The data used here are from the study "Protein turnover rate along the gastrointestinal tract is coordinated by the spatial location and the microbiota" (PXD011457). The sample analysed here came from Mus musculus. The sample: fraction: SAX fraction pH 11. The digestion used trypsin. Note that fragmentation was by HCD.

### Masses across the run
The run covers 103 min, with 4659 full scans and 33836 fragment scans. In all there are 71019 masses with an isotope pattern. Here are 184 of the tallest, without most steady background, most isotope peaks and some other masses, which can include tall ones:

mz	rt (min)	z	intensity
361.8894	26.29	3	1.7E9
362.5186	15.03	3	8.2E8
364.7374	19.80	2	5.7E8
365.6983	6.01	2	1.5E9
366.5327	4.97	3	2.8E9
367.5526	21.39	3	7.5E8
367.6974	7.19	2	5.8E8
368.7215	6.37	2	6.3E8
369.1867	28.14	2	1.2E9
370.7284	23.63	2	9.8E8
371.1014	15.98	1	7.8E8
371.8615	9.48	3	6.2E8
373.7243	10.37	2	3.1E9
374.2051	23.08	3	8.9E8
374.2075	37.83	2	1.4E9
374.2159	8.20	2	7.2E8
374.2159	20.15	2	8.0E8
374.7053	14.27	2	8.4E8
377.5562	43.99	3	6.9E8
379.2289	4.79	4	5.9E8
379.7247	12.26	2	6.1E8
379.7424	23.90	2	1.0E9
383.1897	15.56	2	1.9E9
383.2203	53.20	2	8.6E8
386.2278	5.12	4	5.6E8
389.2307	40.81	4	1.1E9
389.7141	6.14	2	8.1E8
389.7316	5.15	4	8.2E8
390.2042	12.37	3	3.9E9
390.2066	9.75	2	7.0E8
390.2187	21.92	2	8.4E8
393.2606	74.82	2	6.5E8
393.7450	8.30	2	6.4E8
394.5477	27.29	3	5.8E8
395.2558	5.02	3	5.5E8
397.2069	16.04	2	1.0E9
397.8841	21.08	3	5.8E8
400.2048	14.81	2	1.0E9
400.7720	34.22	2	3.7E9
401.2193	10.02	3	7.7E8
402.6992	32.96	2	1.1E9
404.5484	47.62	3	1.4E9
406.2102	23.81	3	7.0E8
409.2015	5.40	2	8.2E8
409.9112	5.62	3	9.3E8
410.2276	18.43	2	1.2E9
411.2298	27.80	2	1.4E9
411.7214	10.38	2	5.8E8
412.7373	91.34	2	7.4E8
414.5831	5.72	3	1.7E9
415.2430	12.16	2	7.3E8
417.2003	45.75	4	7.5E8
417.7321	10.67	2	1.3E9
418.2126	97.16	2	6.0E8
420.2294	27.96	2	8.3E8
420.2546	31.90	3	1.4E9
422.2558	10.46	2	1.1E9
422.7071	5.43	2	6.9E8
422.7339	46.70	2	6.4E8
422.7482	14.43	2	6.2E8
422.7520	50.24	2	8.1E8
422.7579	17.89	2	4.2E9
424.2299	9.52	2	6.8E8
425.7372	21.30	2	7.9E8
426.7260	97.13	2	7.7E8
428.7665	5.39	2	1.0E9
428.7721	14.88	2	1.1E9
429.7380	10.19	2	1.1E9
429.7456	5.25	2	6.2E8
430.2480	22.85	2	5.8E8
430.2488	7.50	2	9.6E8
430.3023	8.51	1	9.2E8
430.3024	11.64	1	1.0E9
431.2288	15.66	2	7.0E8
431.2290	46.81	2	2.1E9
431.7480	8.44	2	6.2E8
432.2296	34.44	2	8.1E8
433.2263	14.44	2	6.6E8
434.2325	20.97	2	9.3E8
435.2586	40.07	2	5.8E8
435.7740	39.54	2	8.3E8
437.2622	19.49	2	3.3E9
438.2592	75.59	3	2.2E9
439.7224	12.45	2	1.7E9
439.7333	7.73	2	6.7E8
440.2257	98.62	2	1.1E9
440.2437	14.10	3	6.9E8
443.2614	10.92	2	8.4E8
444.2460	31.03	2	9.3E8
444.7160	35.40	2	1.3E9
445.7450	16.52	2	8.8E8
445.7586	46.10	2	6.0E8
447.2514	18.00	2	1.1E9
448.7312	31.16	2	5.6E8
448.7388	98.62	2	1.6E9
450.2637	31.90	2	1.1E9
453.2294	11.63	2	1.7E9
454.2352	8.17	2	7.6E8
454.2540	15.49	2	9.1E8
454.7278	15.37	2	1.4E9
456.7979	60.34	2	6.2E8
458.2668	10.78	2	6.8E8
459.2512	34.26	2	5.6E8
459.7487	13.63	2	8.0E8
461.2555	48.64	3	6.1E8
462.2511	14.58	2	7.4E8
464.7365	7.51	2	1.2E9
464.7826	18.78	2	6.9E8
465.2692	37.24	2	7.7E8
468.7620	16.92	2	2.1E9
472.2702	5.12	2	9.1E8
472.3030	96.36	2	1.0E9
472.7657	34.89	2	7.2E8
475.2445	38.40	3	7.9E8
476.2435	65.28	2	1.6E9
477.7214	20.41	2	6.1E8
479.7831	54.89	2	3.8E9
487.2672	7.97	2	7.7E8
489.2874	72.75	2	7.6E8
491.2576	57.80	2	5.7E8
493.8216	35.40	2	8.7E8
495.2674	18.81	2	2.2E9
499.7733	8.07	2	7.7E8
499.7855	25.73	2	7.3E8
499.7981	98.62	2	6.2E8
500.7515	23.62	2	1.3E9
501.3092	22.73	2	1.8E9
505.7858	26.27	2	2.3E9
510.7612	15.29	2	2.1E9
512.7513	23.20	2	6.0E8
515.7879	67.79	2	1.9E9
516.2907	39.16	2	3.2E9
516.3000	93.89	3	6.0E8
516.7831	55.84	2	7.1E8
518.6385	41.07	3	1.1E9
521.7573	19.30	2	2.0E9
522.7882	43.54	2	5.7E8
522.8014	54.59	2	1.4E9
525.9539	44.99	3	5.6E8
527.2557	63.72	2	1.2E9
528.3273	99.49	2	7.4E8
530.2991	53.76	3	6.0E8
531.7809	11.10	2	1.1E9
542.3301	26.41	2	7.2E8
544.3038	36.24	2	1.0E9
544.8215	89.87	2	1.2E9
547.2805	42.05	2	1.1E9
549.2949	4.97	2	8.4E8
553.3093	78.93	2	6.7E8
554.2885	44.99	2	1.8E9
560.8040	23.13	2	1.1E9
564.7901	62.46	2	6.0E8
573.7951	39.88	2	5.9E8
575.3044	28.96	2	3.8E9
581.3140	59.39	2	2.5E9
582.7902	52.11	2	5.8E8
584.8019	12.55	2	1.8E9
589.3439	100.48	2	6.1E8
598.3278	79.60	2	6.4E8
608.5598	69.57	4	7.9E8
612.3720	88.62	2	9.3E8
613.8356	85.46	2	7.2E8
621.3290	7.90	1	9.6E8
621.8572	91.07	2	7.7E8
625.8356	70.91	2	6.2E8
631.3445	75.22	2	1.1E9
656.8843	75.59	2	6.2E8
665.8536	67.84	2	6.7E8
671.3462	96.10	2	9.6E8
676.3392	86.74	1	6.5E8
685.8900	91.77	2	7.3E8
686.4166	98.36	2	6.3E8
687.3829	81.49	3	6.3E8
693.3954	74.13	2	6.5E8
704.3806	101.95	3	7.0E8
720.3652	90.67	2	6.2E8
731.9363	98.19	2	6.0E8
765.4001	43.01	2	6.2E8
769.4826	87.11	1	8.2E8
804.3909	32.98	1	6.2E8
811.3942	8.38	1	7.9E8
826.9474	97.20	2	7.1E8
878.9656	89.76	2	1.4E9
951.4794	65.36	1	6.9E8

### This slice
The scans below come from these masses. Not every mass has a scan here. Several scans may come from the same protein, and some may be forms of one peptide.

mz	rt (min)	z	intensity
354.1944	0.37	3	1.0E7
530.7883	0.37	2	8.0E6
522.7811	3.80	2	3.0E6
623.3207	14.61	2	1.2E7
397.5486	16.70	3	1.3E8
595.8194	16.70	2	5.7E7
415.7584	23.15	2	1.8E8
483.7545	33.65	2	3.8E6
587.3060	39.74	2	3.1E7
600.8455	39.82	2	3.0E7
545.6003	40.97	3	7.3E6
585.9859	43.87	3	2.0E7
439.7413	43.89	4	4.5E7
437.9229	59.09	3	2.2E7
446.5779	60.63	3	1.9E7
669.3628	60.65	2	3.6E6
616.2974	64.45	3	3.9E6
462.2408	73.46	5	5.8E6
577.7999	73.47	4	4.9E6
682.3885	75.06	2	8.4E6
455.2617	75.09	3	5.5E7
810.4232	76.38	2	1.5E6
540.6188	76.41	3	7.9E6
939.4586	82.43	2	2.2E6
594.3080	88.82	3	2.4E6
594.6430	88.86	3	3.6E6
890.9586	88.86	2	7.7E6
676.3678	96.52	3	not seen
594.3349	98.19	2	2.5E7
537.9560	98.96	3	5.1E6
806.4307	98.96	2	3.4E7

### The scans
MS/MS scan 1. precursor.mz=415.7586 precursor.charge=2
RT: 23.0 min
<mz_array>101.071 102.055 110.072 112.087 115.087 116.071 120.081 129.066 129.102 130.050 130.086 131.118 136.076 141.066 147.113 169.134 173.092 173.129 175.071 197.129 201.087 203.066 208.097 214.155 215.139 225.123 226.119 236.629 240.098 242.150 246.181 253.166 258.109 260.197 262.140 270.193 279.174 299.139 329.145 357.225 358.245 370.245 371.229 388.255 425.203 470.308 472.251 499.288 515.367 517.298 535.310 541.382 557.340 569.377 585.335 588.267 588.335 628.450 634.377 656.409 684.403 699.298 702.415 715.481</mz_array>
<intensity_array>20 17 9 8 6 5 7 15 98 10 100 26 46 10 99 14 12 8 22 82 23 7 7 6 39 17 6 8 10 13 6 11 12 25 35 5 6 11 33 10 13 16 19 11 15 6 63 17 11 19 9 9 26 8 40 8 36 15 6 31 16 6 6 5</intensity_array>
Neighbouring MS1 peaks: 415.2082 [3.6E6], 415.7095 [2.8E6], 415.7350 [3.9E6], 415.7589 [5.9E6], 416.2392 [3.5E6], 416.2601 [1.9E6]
ID: DSIRLVK
Conf.: very strong
Explained peaks:
| m/z | ion |
|---|---|
| 112.087 | imm(R-NH3) |
| 129.102 | y1-H2O |
| 130.086 | y1-NH3 |
| 147.113 | y1 |
| 175.071 | a2 |
| 203.066 | b2 |
| 236.629 | b4^2 |
| 246.181 | y2 |
| 357.225 | int. SIR |
| 358.245 | y6^2 |
| 470.308 | int. SIRL |
| 472.251 | b4 |
| 515.367 | y4 |
| 557.340 | a5 |
| 585.335 | b5 |
| 628.450 | y5 |
| 656.409 | a6 |
| 684.403 | b6 |
| 715.481 | y6 |

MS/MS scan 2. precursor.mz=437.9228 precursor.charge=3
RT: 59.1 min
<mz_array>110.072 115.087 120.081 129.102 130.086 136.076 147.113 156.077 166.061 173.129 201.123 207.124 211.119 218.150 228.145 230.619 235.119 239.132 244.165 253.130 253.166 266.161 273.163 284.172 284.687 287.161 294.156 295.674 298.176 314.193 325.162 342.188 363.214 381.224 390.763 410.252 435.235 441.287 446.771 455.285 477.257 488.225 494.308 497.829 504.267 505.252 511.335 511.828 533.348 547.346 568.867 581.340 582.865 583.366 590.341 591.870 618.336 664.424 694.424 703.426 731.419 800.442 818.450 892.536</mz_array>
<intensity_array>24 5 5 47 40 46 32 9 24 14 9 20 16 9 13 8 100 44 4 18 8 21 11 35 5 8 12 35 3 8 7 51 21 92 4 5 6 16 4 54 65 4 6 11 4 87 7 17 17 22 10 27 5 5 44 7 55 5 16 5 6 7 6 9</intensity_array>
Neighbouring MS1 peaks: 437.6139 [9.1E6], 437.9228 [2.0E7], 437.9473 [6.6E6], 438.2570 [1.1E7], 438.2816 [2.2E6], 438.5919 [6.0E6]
ID: ARNYLLSLPHK
Conf.: very strong
Explained peaks:
| m/z | ion |
|---|---|
| 110.072 | imm(H) |
| 129.102 | y1-H2O |
| 130.086 | y1-NH3 |
| 136.076 | imm(Y) |
| 147.113 | y1 |
| 173.129 | int. LS-CO |
| 201.123 | int. LS |
| 207.124 | int. PH-CO |
| 211.119 | b2-NH3 |
| 228.145 | b2 |
| 235.119 | int. PH |
| 253.130 | b4^2 |
| 266.161 | y2-H2O |
| 284.172 | y2 |
| 298.176 | int. SLP |
| 314.193 | a3 |
| 325.162 | b3-NH3 |
| 342.188 | b3 |
| 363.214 | y3-H2O |
| 381.224 | y3 |
| 435.235 | int. SLPH |
| 477.257 | a4 |
| 488.225 | b4-NH3 |
| 494.308 | y4 |
| 505.252 | b4 |
| 581.340 | y5 |
| 590.341 | a5 |
| 618.336 | b5 |
| 694.424 | y6 |
| 703.426 | a6 |
| 731.419 | b6 |
| 800.442 | b7-H2O |
| 818.450 | b7 |

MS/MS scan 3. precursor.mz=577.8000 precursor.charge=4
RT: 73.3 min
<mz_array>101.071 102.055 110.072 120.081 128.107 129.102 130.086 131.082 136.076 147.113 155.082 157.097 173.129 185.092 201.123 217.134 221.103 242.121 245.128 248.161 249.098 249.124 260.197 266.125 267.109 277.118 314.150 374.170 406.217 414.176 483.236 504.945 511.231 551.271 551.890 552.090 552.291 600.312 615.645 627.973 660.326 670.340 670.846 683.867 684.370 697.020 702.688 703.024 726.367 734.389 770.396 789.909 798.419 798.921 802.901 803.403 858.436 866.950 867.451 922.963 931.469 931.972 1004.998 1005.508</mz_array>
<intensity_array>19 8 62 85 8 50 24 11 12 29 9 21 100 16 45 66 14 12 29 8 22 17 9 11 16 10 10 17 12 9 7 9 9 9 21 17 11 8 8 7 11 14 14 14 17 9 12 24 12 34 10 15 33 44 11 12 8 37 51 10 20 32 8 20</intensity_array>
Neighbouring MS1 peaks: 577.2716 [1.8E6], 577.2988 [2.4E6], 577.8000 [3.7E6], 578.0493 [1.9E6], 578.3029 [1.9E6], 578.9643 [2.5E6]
ID: ISPFEHQTYC[+57.0215]QRTLREIK selected as M+2
Conf.: very strong
Explained peaks:
| m/z | ion |
|---|---|
| 101.071 | imm(Q) |
| 102.055 | imm(E) |
| 110.072 | imm(H) |
| 120.081 | imm(F) |
| 129.102 | y1-H2O |
| 130.086 | y1-NH3 |
| 136.076 | imm(Y) |
| 147.113 | y1 |
| 157.097 | int. SP-CO |
| 173.129 | a2 |
| 185.092 | int. SP |
| 201.123 | b2 |
| 217.134 | int. PF-CO |
| 245.128 | int. PF |
| 249.098 | int. EH-H2O |
| 249.124 | int. FE-CO |
| 260.197 | y2 |
| 266.125 | int. HQ |
| 267.109 | int. EH |
| 277.118 | int. FE |
| 374.170 | int. PFE |
| 414.176 | int. FEH |
| 511.231 | int. PFEH |
| 670.340 | y15^3 |
| 683.867 | y10^2 |
| 684.370 | y10^2 isotope |
| 702.688 | y16^3 |
| 703.024 | y16^3 isotope |
| 734.389 | y11^2 |
| 789.909 | y12-NH3^2 |
| 798.419 | y12^2 |
| 798.921 | y12^2 isotope |
| 858.436 | y13-NH3^2 |
| 866.950 | y13^2 |
| 867.451 | y13^2 isotope |
| 922.963 | y14-NH3^2 |
| 931.469 | y14^2 |
| 931.972 | y14^2 isotope |
| 1004.998 | y15^2 |
| 1005.508 | y15^2 isotope |

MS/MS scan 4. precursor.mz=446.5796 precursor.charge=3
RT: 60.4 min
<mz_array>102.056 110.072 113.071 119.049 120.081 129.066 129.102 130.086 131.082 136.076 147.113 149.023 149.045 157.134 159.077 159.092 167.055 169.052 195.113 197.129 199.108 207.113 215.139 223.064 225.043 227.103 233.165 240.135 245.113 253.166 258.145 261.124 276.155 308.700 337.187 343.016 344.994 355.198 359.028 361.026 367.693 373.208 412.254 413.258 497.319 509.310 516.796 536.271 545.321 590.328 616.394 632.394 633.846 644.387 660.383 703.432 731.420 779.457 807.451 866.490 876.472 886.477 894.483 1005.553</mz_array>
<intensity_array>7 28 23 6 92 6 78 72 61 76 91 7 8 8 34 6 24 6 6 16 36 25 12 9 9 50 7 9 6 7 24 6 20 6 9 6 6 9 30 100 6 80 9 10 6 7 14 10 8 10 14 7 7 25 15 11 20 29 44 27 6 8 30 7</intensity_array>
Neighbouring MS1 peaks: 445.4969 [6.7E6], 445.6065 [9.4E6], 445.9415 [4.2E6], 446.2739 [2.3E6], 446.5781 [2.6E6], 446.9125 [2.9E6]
ID: ASFLRAGVYPEK
Conf.: very strong
Explained peaks:
| m/z | ion |
|---|---|
| 102.056 | imm(E) |
| 120.081 | imm(F) |
| 129.066 | int. AG |
| 129.102 | y1-H2O |
| 130.086 | y1-NH3 |
| 131.082 | a2 |
| 136.076 | imm(Y) |
| 147.113 | y1 |
| 159.077 | b2 |
| 199.108 | int. PE-CO |
| 227.103 | int. PE |
| 258.145 | y2-H2O |
| 261.124 | int. YP |
| 276.155 | y2 |
| 355.198 | y3-H2O |
| 373.208 | y3 |
| 516.796 | y9^2 |
| 536.271 | y4 |
| 590.328 | y10^2 |
| 633.846 | y11^2 |

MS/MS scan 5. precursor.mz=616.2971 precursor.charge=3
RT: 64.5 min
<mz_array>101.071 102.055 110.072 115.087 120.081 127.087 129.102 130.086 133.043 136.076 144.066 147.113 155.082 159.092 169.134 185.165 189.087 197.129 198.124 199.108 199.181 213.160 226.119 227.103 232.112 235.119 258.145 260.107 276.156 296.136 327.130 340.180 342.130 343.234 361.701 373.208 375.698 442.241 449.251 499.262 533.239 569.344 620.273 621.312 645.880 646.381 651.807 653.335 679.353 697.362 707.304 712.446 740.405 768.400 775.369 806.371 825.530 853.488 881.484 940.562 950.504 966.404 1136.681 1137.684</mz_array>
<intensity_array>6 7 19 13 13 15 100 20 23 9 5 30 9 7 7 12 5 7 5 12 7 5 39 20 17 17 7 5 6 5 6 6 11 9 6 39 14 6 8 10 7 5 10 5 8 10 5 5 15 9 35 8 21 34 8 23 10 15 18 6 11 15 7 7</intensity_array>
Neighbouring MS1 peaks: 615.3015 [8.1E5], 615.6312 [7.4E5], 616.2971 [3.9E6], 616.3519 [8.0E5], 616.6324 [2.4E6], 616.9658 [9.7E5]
ID: DRGLGPTALC[+57.0215]VSSC[+57.0215]PEK
Conf.: very strong
Explained peaks:
| m/z | ion |
|---|---|
| 102.055 | imm(E) |
| 129.102 | y1-H2O |
| 130.086 | y1-NH3 |
| 133.043 | imm(C(cam)) |
| 147.113 | y1 |
| 258.145 | y2-H2O |
| 276.156 | y2 |
| 340.180 | b7-H2O^2 |
| 373.208 | y3 |
| 375.698 | b8-H2O^2 |
| 442.241 | b4 |
| 499.262 | b5 |
| 533.239 | y4 |
| 620.273 | y5 |
| 679.353 | b7-H2O |
| 697.362 | b7 |
| 707.304 | y6 |
| 740.405 | a8 |
| 768.400 | b8 |
| 806.371 | y7 |
| 853.488 | a9 |
| 881.484 | b9 |
| 966.404 | y8 |

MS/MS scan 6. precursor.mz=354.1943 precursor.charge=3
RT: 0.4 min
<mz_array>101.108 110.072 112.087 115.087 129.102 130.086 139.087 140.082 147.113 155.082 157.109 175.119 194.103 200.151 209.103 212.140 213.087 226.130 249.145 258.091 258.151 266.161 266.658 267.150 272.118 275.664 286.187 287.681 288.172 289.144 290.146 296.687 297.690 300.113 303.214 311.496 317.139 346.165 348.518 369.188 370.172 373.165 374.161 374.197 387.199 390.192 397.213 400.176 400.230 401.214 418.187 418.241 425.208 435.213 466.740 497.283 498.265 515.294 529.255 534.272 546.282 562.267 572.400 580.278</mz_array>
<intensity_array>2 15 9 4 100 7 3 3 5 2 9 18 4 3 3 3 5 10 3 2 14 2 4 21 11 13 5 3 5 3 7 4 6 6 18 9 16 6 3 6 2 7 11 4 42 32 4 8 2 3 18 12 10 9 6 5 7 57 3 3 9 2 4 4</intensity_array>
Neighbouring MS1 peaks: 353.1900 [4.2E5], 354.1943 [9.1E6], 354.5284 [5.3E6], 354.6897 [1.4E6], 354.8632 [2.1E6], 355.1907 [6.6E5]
ID: RC[+57.0215]TKPDRK
Conf.: very strong
Explained peaks:
| m/z | ion |
|---|---|
| 101.108 | imm(K) |
| 112.087 | imm(R-NH3) |
| 129.102 | y1-H2O |
| 130.086 | y1-NH3 |
| 147.113 | y1 |
| 249.145 | y4-H2O^2 |
| 258.151 | y4^2 |
| 286.187 | y2-NH3 |
| 289.144 | a2 |
| 300.113 | b2-NH3 |
| 303.214 | y2 |
| 317.139 | b2 |
| 348.518 | precursor-NH3^3 |
| 369.188 | int. PDR |
| 390.192 | a3 |
| 400.176 | b3-H2O |
| 400.230 | y3-H2O |
| 401.214 | y3-NH3 |
| 418.187 | b3 |
| 418.241 | y3 |
| 497.283 | y4-H2O |
| 498.265 | y4-NH3 |
| 515.294 | y4 |
| 529.255 | b4-NH3 |
| 546.282 | b4 |

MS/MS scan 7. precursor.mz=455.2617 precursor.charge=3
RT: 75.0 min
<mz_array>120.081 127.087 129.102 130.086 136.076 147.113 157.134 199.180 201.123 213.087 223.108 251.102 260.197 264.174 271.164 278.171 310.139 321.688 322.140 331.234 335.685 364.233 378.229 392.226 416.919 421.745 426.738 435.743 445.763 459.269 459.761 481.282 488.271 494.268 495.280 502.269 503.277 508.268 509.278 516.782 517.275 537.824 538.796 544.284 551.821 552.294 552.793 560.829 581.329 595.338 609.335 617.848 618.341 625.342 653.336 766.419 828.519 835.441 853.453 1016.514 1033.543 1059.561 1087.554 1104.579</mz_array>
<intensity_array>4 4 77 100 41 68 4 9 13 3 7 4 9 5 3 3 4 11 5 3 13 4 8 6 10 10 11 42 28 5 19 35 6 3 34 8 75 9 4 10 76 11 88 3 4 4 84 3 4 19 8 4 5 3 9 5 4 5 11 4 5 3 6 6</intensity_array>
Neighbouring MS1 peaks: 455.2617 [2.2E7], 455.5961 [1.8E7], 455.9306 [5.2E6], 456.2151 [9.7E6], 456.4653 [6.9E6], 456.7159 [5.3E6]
ID: DLRREISYAIK
Conf.: very strong
Explained peaks:
| m/z | ion |
|---|---|
| 129.102 | y1-H2O |
| 130.086 | y1-NH3 |
| 136.076 | imm(Y) |
| 147.113 | y1 |
| 201.123 | a2 |
| 223.108 | int. SY-CO |
| 251.102 | int. SY |
| 260.197 | y2 |
| 271.164 | b4^2 |
| 322.140 | int. SYA |
| 331.234 | y3 |
| 335.685 | b5^2 |
| 392.226 | b6^2 |
| 416.919 | y10^3 |
| 426.738 | b7-H2O^2 |
| 435.743 | b7^2 |
| 508.268 | b8-H2O^2 |
| 517.275 | b8^2 |
| 544.284 | b9-NH3^2 |
| 552.793 | b9^2 |
| 581.329 | y5 |
| 609.335 | b10^2 |
| 653.336 | b5-NH3 |
| 766.419 | b6-NH3 |
| 853.453 | b7-NH3 |
| 1016.514 | b8-NH3 |
| 1033.543 | b8 |
| 1087.554 | b9-NH3 |
| 1104.579 | b9 |

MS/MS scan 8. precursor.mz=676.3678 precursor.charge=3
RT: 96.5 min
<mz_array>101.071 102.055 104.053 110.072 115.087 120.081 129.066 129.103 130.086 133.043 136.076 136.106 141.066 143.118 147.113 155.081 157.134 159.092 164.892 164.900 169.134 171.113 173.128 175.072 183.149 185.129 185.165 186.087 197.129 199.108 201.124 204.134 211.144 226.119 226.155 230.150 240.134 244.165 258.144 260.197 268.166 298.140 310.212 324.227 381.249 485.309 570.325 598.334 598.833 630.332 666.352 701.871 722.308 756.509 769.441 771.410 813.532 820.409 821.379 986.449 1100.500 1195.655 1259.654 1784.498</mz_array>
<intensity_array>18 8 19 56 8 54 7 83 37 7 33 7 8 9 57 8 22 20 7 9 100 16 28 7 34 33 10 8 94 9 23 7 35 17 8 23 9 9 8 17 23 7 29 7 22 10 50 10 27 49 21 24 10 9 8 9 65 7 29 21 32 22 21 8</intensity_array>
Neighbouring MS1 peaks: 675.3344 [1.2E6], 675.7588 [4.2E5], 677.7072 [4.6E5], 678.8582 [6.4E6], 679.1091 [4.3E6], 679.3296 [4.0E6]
ID: unidentified

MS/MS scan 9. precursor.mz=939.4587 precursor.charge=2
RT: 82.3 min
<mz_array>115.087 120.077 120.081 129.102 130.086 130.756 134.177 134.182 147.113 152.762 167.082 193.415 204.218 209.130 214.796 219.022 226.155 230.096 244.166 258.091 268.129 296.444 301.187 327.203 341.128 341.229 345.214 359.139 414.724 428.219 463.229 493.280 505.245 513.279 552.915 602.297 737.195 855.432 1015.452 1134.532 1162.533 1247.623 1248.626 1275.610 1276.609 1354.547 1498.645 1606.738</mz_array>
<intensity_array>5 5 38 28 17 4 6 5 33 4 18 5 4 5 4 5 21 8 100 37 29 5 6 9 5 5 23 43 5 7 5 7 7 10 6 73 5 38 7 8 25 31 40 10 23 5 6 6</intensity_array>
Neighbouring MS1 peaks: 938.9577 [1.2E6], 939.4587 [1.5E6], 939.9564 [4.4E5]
ID: LARGDLNDC[+57.0215]FIPC[+57.0215]TPK selected as M+1
Conf.: very strong
Explained peaks:
| m/z | ion |
|---|---|
| 120.081 | imm(F) |
| 129.102 | y1-H2O |
| 130.086 | y1-NH3 |
| 147.113 | y1 |
| 226.155 | y2-H2O |
| 230.096 | int. PC[+57.0215]-CO |
| 244.166 | y2 |
| 258.091 | int. PC[+57.0215] |
| 327.203 | y3-H2O |
| 341.128 | int. PC[+57.0215]T-H2O |
| 341.229 | b3 |
| 345.214 | y3 |
| 359.139 | int. PC[+57.0215]T |
| 428.219 | b8^2 |
| 505.245 | y4 |
| 513.279 | b5 |
| 602.297 | y5 |
| 855.432 | b8 |
| 1134.532 | a10 |
| 1162.533 | b10 |
| 1247.623 | a11 |
| 1248.626 | a11 isotope |
| 1275.610 | b11 |
| 1276.609 | b11 isotope |

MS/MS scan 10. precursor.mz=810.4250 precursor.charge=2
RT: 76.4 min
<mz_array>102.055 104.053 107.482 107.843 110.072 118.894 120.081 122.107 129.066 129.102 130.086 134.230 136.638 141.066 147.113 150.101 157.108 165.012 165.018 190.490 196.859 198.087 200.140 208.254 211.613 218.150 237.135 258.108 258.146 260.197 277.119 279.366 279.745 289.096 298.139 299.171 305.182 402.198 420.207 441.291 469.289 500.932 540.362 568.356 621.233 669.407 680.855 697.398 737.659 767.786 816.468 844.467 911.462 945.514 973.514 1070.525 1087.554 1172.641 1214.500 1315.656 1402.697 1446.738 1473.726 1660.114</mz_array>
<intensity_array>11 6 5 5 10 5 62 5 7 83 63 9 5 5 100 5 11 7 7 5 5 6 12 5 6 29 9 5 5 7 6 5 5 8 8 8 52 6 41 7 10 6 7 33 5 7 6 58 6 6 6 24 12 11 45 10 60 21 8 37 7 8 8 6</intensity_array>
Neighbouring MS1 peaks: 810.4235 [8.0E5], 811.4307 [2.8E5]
ID: RQALVEFENIDSAK
Conf.: very strong
Explained peaks:
| m/z | ion |
|---|---|
| 102.055 | imm(E) |
| 120.081 | imm(F) |
| 129.102 | y1-H2O |
| 130.086 | y1-NH3 |
| 147.113 | y1 |
| 200.140 | y2-H2O |
| 218.150 | y2 |
| 277.119 | int. EF |
| 305.182 | y3 |
| 402.198 | y4-H2O |
| 420.207 | y4 |
| 441.291 | a4 |
| 469.289 | b4 |
| 540.362 | a5 |
| 568.356 | b5 |
| 669.407 | a6 |
| 697.398 | b6 |
| 816.468 | a7 |
| 844.467 | b7 |
| 945.514 | a8 |
| 973.514 | b8 |
| 1070.525 | b9-NH3 |
| 1087.554 | b9 |
| 1315.656 | b11 |
| 1402.697 | b12 |
| 1473.726 | b13 |

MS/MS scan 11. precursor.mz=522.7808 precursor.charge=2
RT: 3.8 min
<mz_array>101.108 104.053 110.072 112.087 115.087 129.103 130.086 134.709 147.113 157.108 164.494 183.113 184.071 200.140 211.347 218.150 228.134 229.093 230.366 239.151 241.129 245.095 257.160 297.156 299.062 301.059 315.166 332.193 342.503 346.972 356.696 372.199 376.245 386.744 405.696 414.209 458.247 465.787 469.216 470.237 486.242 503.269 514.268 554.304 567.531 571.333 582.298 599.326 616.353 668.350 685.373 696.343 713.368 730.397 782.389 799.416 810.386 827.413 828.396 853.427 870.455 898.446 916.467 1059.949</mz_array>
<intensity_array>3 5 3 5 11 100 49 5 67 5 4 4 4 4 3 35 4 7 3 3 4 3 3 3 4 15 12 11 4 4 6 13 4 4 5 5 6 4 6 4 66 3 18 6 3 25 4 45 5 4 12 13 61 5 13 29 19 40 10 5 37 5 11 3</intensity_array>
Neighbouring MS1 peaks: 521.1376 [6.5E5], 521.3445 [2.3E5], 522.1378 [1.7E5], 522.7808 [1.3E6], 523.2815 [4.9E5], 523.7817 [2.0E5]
ID: RTNNLNNAK
Conf.: very strong
Explained peaks:
| m/z | ion |
|---|---|
| 101.108 | imm(K) |
| 112.087 | imm(R-NH3) |
| 129.103 | y1-H2O |
| 130.086 | y1-NH3 |
| 147.113 | y1 |
| 200.140 | y2-H2O |
| 218.150 | y2 |
| 228.134 | int. NL |
| 229.093 | int. NN |
| 241.129 | b2-NH3 |
| 315.166 | y3-NH3 |
| 332.193 | y3 |
| 372.199 | b3 |
| 405.696 | b7-NH3^2 |
| 414.209 | b7^2 |
| 458.247 | a4 |
| 469.216 | b4-NH3 |
| 486.242 | b4 |
| 514.268 | precursor-NH3^2 |
| 571.333 | a5 |
| 582.298 | b5-NH3 |
| 599.326 | b5 |
| 685.373 | a6 |
| 696.343 | b6-NH3 |
| 713.368 | b6 |
| 799.416 | a7 |
| 810.386 | b7-NH3 |
| 827.413 | b7 |
| 870.455 | a8 |
| 898.446 | b8 |

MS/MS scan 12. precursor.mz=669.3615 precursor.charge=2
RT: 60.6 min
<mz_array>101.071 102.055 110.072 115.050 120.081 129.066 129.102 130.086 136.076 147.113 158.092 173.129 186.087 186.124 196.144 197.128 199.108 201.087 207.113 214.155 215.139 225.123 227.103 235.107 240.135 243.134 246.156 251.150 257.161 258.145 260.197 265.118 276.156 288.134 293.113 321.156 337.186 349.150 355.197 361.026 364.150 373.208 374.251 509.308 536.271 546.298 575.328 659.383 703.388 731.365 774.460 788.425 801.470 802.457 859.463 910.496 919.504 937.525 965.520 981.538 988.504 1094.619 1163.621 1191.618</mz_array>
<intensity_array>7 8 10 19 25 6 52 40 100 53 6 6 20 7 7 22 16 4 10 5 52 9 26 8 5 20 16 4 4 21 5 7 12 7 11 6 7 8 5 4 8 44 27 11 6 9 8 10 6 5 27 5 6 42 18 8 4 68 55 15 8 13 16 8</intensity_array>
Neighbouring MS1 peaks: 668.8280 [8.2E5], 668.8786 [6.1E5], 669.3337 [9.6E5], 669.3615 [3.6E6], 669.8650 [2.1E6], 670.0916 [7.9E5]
Same neutral mass as scan 4, at another charge and at about the same time. Recurring here: scan 4's y1, y2, y3 and y4.
ID: ASFLRAGVYPEK
Conf.: very strong
Explained peaks:
| m/z | ion |
|---|---|
| 101.071 | int. AG-CO |
| 102.055 | imm(E) |
| 120.081 | imm(F) |
| 129.066 | int. AG |
| 129.102 | y1-H2O |
| 130.086 | y1-NH3 |
| 136.076 | imm(Y) |
| 147.113 | y1 |
| 199.108 | int. PE-CO |
| 207.113 | int. SF-CO |
| 227.103 | int. PE |
| 235.107 | int. SF |
| 258.145 | y2-H2O |
| 276.156 | y2 |
| 288.134 | b3-H2O |
| 355.197 | y3-H2O |
| 373.208 | y3 |
| 536.271 | y4 |
| 575.328 | b5 |
| 703.388 | b7 |
| 774.460 | a8 |
| 802.457 | b8 |
| 919.504 | y8 |
| 937.525 | a9 |
| 965.520 | b9 |
| 1163.621 | a11 |
| 1191.618 | b11 |

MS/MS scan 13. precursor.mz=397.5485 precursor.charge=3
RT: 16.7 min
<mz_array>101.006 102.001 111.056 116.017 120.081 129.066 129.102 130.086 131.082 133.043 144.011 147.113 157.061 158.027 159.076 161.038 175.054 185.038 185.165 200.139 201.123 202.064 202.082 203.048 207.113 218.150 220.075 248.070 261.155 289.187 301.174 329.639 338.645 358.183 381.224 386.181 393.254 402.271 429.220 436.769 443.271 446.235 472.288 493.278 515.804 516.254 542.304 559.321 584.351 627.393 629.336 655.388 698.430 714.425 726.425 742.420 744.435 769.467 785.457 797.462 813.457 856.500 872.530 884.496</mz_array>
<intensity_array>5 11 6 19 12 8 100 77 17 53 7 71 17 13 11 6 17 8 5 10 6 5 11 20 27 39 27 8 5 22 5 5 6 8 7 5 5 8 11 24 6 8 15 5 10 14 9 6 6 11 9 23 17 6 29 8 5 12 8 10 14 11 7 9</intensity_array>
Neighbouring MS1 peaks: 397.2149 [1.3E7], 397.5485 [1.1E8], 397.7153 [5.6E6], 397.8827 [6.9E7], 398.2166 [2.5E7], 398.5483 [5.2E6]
ID: C[+57.0215]SASNRIIAAK
Conf.: very strong
Explained peaks:
| m/z | ion |
|---|---|
| 129.102 | y1-H2O |
| 130.086 | y1-NH3 |
| 133.043 | a1 |
| 147.113 | y1 |
| 200.139 | y2-H2O |
| 201.123 | y2-NH3 |
| 218.150 | y2 |
| 220.075 | a2 |
| 248.070 | b2 |
| 289.187 | y3 |
| 329.639 | b6-H2O^2 |
| 338.645 | b6^2 |
| 358.183 | int. SNR |
| 386.181 | b7-H2O^2 |
| 393.254 | y7^2 |
| 402.271 | y4 |
| 429.220 | int. ASNR |
| 436.769 | y8^2 |
| 472.288 | y9^2 |
| 515.804 | y10^2 |
| 872.530 | y8 |

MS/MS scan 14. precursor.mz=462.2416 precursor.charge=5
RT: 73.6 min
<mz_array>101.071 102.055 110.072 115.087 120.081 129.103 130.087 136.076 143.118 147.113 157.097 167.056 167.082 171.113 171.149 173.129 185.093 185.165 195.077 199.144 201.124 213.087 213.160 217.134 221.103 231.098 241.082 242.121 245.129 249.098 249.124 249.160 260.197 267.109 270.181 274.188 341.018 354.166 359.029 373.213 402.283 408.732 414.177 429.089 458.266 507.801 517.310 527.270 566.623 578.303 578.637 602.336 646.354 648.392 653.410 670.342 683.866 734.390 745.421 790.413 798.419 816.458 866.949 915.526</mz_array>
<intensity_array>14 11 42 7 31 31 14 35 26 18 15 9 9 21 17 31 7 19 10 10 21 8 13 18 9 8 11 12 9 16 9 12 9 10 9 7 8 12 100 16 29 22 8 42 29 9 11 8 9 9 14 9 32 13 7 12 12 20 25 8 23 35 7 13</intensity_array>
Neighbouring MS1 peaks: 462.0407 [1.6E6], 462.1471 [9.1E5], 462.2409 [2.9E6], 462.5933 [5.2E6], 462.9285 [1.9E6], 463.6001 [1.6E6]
ID: ISPFEHQTYC[+57.0215]QRTLREIK selected as M+1
Conf.: very strong
Explained peaks:
| m/z | ion |
|---|---|
| 101.071 | imm(Q) |
| 102.055 | imm(E) |
| 110.072 | imm(H) |
| 120.081 | imm(F) |
| 129.103 | y1-H2O |
| 130.087 | y1-NH3 |
| 136.076 | imm(Y) |
| 147.113 | y1 |
| 173.129 | a2 |
| 201.124 | b2 |
| 260.197 | y2 |
| 270.181 | a3 |
| 414.177 | int. FEH |
| 578.303 | y13^3 |
| 578.637 | y13^3 isotope |
| 602.336 | y9^2 |
| 670.342 | y15^3 |
| 683.866 | y10^2 |
| 734.390 | y11^2 |
| 798.419 | y12^2 |
| 866.949 | y13^2 |

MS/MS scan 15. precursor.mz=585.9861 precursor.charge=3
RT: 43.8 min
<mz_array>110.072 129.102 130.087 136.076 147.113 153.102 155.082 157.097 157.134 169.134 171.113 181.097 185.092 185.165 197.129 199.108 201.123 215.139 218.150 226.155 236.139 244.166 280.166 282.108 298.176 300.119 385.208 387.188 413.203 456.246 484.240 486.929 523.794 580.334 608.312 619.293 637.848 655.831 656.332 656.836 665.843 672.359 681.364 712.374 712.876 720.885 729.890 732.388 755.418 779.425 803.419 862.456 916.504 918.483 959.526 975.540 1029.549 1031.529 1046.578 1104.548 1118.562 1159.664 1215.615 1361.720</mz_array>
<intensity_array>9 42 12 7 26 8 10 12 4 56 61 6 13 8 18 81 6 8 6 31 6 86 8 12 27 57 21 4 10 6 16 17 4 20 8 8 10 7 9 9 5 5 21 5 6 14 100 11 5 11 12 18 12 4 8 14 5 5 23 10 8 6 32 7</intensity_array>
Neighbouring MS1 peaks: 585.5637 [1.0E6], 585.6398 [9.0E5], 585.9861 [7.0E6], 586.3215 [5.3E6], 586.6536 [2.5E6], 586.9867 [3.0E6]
ID: TPVPSDIAISRSC[+57.0215]KPK
Conf.: very strong
Explained peaks:
| m/z | ion |
|---|---|
| 129.102 | y1-H2O |
| 130.087 | y1-NH3 |
| 147.113 | y1 |
| 157.097 | int. PS-CO |
| 169.134 | int. PV-CO |
| 171.113 | a2 |
| 181.097 | b2-H2O |
| 185.092 | int. PS |
| 197.129 | int. PV |
| 199.108 | b2 |
| 201.123 | int. IS |
| 226.155 | y2-H2O |
| 244.166 | y2 |
| 280.166 | b3-H2O |
| 282.108 | int. PSD-H2O |
| 298.176 | b3 |
| 300.119 | int. PSD |
| 387.188 | int. SDIA |
| 413.203 | int. PSDI |
| 484.240 | int. PSDIA |
| 486.929 | y13^3 |
| 523.794 | y9^2 |
| 580.334 | y10^2 |
| 637.848 | y11^2 |
| 672.359 | y12-H2O^2 |
| 681.364 | y12^2 |
| 720.885 | y13-H2O^2 |
| 729.890 | y13^2 |
| 779.425 | y14^2 |
| 862.456 | y7 |
| 975.540 | y8 |
| 1029.549 | y9-NH3 |
| 1046.578 | y9 |
| 1159.664 | y10 |
| 1361.720 | y12 |

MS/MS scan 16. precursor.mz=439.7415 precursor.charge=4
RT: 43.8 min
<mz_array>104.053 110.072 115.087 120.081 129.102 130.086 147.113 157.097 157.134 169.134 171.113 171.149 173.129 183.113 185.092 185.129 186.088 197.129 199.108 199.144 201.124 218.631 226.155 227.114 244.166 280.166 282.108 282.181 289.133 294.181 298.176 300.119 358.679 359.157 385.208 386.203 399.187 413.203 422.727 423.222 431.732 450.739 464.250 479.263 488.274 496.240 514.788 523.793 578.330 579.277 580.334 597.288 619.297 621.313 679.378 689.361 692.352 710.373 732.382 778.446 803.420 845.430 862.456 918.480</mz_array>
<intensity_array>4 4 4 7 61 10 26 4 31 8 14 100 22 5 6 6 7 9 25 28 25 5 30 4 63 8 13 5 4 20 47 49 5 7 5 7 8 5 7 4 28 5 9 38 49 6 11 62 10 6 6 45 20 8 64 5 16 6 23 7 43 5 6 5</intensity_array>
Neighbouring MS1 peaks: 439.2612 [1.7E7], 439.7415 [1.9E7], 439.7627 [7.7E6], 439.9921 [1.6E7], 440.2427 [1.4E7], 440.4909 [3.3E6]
Same neutral mass as scan 15, at another charge and at about the same time. The peaks in common include scan 15's b2, b3, y1, y2, y7, y9^2 and y10^2.
ID: TPVPSDIAISRSC[+57.0215]KPK
Conf.: very strong
Explained peaks:
| m/z | ion |
|---|---|
| 129.102 | y1-H2O |
| 130.086 | y1-NH3 |
| 147.113 | y1 |
| 157.097 | int. PS-CO |
| 157.134 | int. IA-CO |
| 169.134 | int. PV-CO |
| 171.113 | a2 |
| 173.129 | int. IS-CO |
| 183.113 | int. IS-H2O |
| 185.092 | int. PS |
| 185.129 | int. IA |
| 197.129 | int. PV |
| 199.108 | b2 |
| 201.124 | int. IS |
| 226.155 | y2-H2O |
| 244.166 | y2 |
| 280.166 | b3-H2O |
| 282.108 | int. PSD-H2O |
| 289.133 | int. C[+57.0215]K |
| 298.176 | b3 |
| 300.119 | int. PSD |
| 399.187 | int. VPSD |
| 413.203 | int. PSDI |
| 422.727 | y7-H2O^2 |
| 423.222 | y7-NH3^2 |
| 431.732 | y7^2 |
| 464.250 | b5-H2O |
| 488.274 | y8^2 |
| 496.240 | int. PVPSD |
| 514.788 | y9-H2O^2 |
| 523.793 | y9^2 |
| 579.277 | b6-H2O |
| 580.334 | y10^2 |
| 597.288 | b6 |
| 710.373 | b7 |
| 845.430 | y7-NH3 |
| 862.456 | y7 |
Likely co-fragmented peptide: VVTVGQFK, charge 2, m/z 439.26; its peaks: b2 199.144, y2 294.181, y4 479.263, y5 578.330, y6 679.378, y7 778.446

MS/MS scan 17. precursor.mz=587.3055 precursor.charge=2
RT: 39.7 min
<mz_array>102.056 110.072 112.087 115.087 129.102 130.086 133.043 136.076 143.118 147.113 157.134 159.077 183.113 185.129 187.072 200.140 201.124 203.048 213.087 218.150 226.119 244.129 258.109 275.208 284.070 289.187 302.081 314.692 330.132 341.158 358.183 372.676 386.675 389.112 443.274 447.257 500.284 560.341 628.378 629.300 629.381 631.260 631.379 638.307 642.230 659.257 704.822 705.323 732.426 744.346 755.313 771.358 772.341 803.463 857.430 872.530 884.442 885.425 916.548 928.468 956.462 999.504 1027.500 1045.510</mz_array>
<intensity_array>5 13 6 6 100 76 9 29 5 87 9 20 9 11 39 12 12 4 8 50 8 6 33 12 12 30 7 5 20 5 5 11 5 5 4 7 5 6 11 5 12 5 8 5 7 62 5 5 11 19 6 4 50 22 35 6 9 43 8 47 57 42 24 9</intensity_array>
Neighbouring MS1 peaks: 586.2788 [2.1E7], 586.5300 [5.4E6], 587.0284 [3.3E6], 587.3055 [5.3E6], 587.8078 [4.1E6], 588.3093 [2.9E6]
Compared with scan 13, this peptide measures about 17.03 Da lighter. Recurring here: that scan's y1, y2, y3 and y8. Moved by the same mass, divided by the ion's charge: that scan's b6^2 to 330.132.
ID: C[+39.9949]SASNRIIAAK
Conf.: moderate
Explained peaks:
| m/z | ion |
|---|---|
| 112.087 | imm(R-NH3) |
| 129.102 | y1-H2O |
| 130.086 | y1-NH3 |
| 147.113 | y1 |
| 157.134 | int. IA-CO |
| 159.077 | int. SA |
| 185.129 | int. IA |
| 200.140 | y2-H2O |
| 201.124 | y2-NH3 |
| 203.048 | a2 |
| 218.150 | y2 |
| 284.070 | b3-H2O |
| 289.187 | y3 |
| 302.081 | b3 |
| 330.132 | b6^2 |
| 358.183 | int. SNR |
| 386.675 | b7^2 |
| 389.112 | b4 |
| 631.260 | a6 |
| 642.230 | b6-NH3 |
| 659.257 | b6 |
| 744.346 | a7 |
| 755.313 | b7-NH3 |
| 772.341 | b7 |
| 857.430 | a8 |
| 872.530 | y8 |
| 885.425 | b8 |
| 928.468 | a9 |
| 956.462 | b9 |
| 999.504 | a10 |
| 1027.500 | b10 |

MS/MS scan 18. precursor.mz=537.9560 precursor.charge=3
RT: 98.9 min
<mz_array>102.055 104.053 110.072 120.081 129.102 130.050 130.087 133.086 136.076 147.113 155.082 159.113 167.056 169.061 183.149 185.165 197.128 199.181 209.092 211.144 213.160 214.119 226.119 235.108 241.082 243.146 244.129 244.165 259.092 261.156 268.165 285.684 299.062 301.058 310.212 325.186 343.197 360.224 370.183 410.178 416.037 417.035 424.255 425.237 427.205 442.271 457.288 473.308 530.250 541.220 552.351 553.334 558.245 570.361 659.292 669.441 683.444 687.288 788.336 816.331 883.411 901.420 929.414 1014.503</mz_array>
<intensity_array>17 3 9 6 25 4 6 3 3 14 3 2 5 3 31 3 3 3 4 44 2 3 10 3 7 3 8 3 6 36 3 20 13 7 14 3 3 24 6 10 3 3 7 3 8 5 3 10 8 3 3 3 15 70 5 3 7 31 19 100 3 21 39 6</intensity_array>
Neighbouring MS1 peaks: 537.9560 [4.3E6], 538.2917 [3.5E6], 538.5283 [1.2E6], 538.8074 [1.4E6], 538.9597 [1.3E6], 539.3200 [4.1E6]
ID: [+42.0106]-GNRGMEELIPLVNK
Conf.: very strong
Explained peaks:
| m/z | ion |
|---|---|
| 102.055 | imm(E) |
| 104.053 | imm(M) |
| 129.102 | y1-H2O |
| 130.087 | y1-NH3 |
| 147.113 | y1 |
| 183.149 | int. IP-CO |
| 185.165 | int. LV-CO |
| 211.144 | int. IP |
| 213.160 | int. LV |
| 214.119 | int. VN |
| 241.082 | int. EE-H2O |
| 243.146 | y2-H2O |
| 244.129 | y2-NH3 |
| 259.092 | int. EE |
| 261.156 | y2 |
| 285.684 | y5^2 |
| 310.212 | int. PLV |
| 343.197 | y3-NH3 |
| 360.224 | y3 |
| 370.183 | b3 |
| 410.178 | b4-NH3 |
| 424.255 | int. PLVN |
| 427.205 | b4 |
| 473.308 | y4 |
| 530.250 | a5 |
| 541.220 | b5-NH3 |
| 553.334 | y5-NH3 |
| 558.245 | b5 |
| 570.361 | y5 |
| 659.292 | a6 |
| 683.444 | y6 |
| 687.288 | b6 |
| 788.336 | a7 |
| 816.331 | b7 |
| 901.420 | a8 |
| 929.414 | b8 |

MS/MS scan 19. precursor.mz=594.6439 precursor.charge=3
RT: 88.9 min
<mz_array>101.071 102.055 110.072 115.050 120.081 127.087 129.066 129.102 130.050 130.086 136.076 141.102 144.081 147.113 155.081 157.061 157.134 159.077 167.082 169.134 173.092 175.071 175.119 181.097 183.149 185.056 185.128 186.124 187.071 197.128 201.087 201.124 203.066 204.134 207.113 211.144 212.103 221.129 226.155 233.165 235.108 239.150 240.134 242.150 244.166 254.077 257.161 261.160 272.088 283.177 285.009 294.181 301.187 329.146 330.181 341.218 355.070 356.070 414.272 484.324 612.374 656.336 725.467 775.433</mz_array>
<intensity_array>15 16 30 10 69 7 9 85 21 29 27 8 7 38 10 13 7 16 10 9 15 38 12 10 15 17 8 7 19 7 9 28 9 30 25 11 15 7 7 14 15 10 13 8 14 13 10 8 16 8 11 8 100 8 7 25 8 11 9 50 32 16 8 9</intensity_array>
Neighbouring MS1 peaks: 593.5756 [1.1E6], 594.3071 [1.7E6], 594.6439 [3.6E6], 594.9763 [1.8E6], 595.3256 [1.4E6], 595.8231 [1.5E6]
ID: DSSFLAEQKYPTLPGK selected as M+1
Conf.: strong
Explained peaks:
| m/z | ion |
|---|---|
| 101.071 | imm(Q) |
| 102.055 | imm(E) |
| 120.081 | imm(F) |
| 129.102 | y1-H2O |
| 130.086 | y1-NH3 |
| 136.076 | imm(Y) |
| 147.113 | y1 |
| 175.071 | a2 |
| 185.056 | b2-H2O |
| 186.124 | y2-H2O |
| 203.066 | b2 |
| 204.134 | y2 |
| 272.088 | b3-H2O |
| 283.177 | y3-H2O |
| 301.187 | y3 |
| 329.146 | int. AEQ |
| 414.272 | y4 |
| 612.374 | y6 |
| 775.433 | y7 |

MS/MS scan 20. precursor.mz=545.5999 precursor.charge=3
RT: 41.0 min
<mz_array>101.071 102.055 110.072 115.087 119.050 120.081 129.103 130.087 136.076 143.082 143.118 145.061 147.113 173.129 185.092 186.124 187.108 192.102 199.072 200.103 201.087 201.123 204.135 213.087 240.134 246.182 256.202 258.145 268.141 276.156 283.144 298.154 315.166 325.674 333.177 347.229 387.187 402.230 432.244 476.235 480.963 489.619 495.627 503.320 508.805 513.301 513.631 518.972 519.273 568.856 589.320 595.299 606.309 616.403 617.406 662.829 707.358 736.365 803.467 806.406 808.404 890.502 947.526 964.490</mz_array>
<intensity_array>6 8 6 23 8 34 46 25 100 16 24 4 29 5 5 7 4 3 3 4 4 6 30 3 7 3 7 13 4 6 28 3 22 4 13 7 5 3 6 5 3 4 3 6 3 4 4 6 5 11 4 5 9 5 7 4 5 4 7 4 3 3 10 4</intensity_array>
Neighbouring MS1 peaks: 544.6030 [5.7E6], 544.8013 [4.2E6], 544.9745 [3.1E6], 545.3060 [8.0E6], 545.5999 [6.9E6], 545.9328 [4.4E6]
ID: YFQRMTTTSSVEGK
Conf.: very strong
Explained peaks:
| m/z | ion |
|---|---|
| 101.071 | imm(Q) |
| 102.055 | imm(E) |
| 120.081 | imm(F) |
| 129.103 | y1-H2O |
| 130.087 | y1-NH3 |
| 136.076 | imm(Y) |
| 147.113 | y1 |
| 186.124 | y2-H2O |
| 187.108 | y2-NH3 |
| 204.135 | y2 |
| 283.144 | a2 |
| 298.154 | b4^2 |
| 315.166 | y3-H2O |
| 333.177 | y3 |
| 432.244 | y4 |
| 519.273 | y5 |
| 595.299 | b4 |
| 606.309 | y6 |
| 662.829 | y12^2 |
| 707.358 | y7 |
| 736.365 | y13^2 |
| 808.404 | y8 |
Likely co-fragmented peptide: AAGSGELGVTVK, charge 2, m/z 544.80; its peaks: b2 143.082, b3 200.103, y2 246.182, y3 347.229, y5 503.320, y6 616.403

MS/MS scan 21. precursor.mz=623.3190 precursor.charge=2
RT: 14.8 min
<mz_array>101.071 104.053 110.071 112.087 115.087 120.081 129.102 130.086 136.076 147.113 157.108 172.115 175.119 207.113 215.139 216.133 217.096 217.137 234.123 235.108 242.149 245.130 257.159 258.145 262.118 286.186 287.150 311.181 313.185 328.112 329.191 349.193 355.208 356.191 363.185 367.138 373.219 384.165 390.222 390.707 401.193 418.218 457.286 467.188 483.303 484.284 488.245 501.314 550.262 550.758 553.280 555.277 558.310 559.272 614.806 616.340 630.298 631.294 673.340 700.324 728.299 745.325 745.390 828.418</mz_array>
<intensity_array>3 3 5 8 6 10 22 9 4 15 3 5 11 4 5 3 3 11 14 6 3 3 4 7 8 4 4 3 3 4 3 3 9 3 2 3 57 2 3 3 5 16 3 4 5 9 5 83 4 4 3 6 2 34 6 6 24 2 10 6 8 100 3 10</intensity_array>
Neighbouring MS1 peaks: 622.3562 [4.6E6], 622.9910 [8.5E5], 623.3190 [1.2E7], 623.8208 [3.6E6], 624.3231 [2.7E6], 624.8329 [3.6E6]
ID: NFRPDDPTRK
Conf.: very strong
Explained peaks:
| m/z | ion |
|---|---|
| 112.087 | imm(R-NH3) |
| 120.081 | imm(F) |
| 129.102 | y1-H2O |
| 130.086 | y1-NH3 |
| 147.113 | y1 |
| 234.123 | a2 |
| 262.118 | b2 |
| 286.186 | y2-NH3 |
| 328.112 | int. PDD |
| 355.208 | int. PTR |
| 390.222 | a3 |
| 401.193 | b3-NH3 |
| 418.218 | b3 |
| 483.303 | y4-H2O |
| 484.284 | y4-NH3 |
| 501.314 | y4 |
| 550.262 | b9^2 |
| 614.806 | precursor-NH3^2 |
| 616.340 | y5 |
| 630.298 | b5 |
| 728.299 | b6-NH3 |
| 745.325 | b6 |
| 828.418 | y7 |

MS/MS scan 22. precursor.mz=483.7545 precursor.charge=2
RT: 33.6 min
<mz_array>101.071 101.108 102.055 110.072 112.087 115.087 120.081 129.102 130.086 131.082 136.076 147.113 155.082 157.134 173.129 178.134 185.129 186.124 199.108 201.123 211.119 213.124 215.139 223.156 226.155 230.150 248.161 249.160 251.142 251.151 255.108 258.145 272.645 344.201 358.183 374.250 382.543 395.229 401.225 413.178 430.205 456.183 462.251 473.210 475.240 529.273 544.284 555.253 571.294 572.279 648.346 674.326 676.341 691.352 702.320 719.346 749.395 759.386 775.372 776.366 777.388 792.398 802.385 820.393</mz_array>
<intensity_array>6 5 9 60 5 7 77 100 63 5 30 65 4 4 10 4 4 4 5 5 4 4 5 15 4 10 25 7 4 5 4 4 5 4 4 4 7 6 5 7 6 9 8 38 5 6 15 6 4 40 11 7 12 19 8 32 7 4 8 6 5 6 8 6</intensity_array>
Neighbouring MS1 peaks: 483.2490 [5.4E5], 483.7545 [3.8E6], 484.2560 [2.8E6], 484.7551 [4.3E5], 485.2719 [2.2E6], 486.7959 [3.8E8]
ID: [+43.0058]-SARDVFTK
Conf.: strong
Explained peaks:
| m/z | ion |
|---|---|
| 101.108 | imm(K) |
| 112.087 | imm(R-NH3) |
| 120.081 | imm(F) |
| 129.102 | y1-H2O |
| 130.086 | y1-NH3 |
| 147.113 | y1 |
| 230.150 | y2-H2O |
| 248.161 | y2 |
| 358.183 | b3 |
| 395.229 | y3 |
| 456.183 | b4-NH3 |
| 473.210 | b4 |
| 475.240 | precursor-NH3^2 |
| 544.284 | a5 |
| 555.253 | b5-NH3 |
| 572.279 | b5 |
| 691.352 | a6 |
| 702.320 | b6-NH3 |
| 719.346 | b6 |
| 792.398 | a7 |
| 802.385 | b7-H2O |
| 820.393 | b7 |

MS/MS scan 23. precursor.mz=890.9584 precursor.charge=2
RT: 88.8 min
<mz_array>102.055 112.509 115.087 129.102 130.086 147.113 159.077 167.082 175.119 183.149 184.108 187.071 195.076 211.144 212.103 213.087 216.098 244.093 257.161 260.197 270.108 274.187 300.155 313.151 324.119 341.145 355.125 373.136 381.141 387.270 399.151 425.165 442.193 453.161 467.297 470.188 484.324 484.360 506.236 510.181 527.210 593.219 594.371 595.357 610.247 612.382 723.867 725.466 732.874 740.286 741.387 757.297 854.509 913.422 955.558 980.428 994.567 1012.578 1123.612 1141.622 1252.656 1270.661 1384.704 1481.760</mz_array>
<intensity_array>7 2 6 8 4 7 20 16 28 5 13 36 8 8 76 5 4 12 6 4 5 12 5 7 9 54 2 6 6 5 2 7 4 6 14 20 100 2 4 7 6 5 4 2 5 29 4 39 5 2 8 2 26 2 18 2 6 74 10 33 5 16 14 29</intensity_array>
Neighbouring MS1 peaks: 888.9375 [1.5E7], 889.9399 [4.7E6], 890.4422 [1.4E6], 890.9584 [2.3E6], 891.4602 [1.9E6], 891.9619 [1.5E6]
ID: DALPNEEGTELQPIVR
Conf.: very strong
Explained peaks:
| m/z | ion |
|---|---|
| 102.055 | imm(E) |
| 159.077 | a2 |
| 175.119 | y1 |
| 183.149 | int. LP-CO |
| 184.108 | int. PN-CO |
| 187.071 | b2 |
| 211.144 | int. LP |
| 212.103 | int. PN |
| 216.098 | int. NE-CO |
| 244.093 | int. NE |
| 257.161 | y2-NH3 |
| 274.187 | y2 |
| 300.155 | b3 |
| 341.145 | int. PNE |
| 355.125 | int. NEE-H2O |
| 373.136 | int. NEE |
| 387.270 | y3 |
| 467.297 | y4-NH3 |
| 470.188 | int. PNEE |
| 484.324 | y4 |
| 527.210 | int. PNEEG |
| 595.357 | y5-NH3 |
| 612.382 | y5 |
| 725.466 | y6 |
| 732.874 | y13-NH3^2 |
| 741.387 | y13^2 |
| 854.509 | y7 |
| 955.558 | y8 |
| 994.567 | y9-H2O |
| 1012.578 | y9 |
| 1123.612 | y10-H2O |
| 1141.622 | y10 |
| 1252.656 | y11-H2O |
| 1270.661 | y11 |
| 1384.704 | y12 |
| 1481.760 | y13 |

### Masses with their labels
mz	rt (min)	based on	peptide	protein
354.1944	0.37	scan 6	RC[+57.0215]TKPDRK	Sec61g
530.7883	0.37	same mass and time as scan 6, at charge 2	RC[+57.0215]TKPDRK	Sec61g
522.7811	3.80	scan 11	RTNNLNNAK	Slc44a3
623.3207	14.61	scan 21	NFRPDDPTRK	Dnm2
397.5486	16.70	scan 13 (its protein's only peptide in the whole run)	C[+57.0215]SASNRIIAAK	Rps21 (rests on one peptide)
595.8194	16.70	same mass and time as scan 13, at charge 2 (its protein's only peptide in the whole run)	C[+57.0215]SASNRIIAAK	Rps21 (rests on one peptide)
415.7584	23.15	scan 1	DSIRLVK	Sec61g
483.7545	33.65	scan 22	[+43.0058]-SARDVFTK	Vdac1
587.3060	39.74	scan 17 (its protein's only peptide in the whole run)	C[+39.9949]SASNRIIAAK (uncertain)	Rps21, if the peptide is right (rests on one peptide)
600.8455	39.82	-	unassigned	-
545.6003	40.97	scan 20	YFQRMTTTSSVEGK	Dhfr
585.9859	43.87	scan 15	TPVPSDIAISRSC[+57.0215]KPK	Mthfd1
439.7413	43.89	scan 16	TPVPSDIAISRSC[+57.0215]KPK	Mthfd1
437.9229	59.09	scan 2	ARNYLLSLPHK	Mapk1
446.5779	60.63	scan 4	ASFLRAGVYPEK	Dnm2
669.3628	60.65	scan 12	ASFLRAGVYPEK	Dnm2
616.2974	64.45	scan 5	DRGLGPTALC[+57.0215]VSSC[+57.0215]PEK	Slc44a3
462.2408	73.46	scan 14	ISPFEHQTYC[+57.0215]QRTLREIK selected as M+1	Mapk1
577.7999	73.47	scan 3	ISPFEHQTYC[+57.0215]QRTLREIK selected as M+2	Mapk1
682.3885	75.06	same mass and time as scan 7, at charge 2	DLRREISYAIK	Dnm2
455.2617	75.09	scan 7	DLRREISYAIK	Dnm2
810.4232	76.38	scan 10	RQALVEFENIDSAK	Hnrnpll
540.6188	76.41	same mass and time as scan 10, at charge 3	RQALVEFENIDSAK	Hnrnpll
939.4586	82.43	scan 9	LARGDLNDC[+57.0215]FIPC[+57.0215]TPK selected as M+1	Mthfd1
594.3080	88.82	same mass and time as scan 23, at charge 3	DALPNEEGTELQPIVR	Slc44a3
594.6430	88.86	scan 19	DSSFLAEQKYPTLPGK selected as M+1	-
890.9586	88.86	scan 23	DALPNEEGTELQPIVR	Slc44a3
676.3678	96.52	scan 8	unassigned	-
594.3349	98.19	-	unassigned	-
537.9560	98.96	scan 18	[+42.0106]-GNRGMEELIPLVNK	Dnm2
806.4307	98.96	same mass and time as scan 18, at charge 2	[+42.0106]-GNRGMEELIPLVNK	Dnm2

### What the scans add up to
- Scans 1 and 6: 2 peptides of Protein transport protein Sec61 subunit gamma (Sec61g, P60060). These scans cover residues 17-31 of its 68 residues.
- Scans 2, 3 and 14: 2 peptides of Mitogen-activated protein kinase 1 (Mapk1, P63085). These scans cover residues 54-71 and 258-268 of its 358 residues.
- Scans 4, 7, 12, 18 and 21: 4 peptides of Dynamin-2 (Dnm2, P39054). These scans cover residues 2-15, 316-325, 383-393 and 618-629 of its 870 residues.
- Scans 5, 11 and 23: 3 peptides of Choline transporter-like protein 3 (Slc44a3, Q921V7). These scans cover residues 110-126, 627-635 and 641-656 of its 656 residues.
- Scans 9, 15 and 16: 2 peptides of C-1-tetrahydrofolate synthase, cytoplasmic (Mthfd1, Q922D8). These scans cover residues 135-150 and 314-329 of its 935 residues.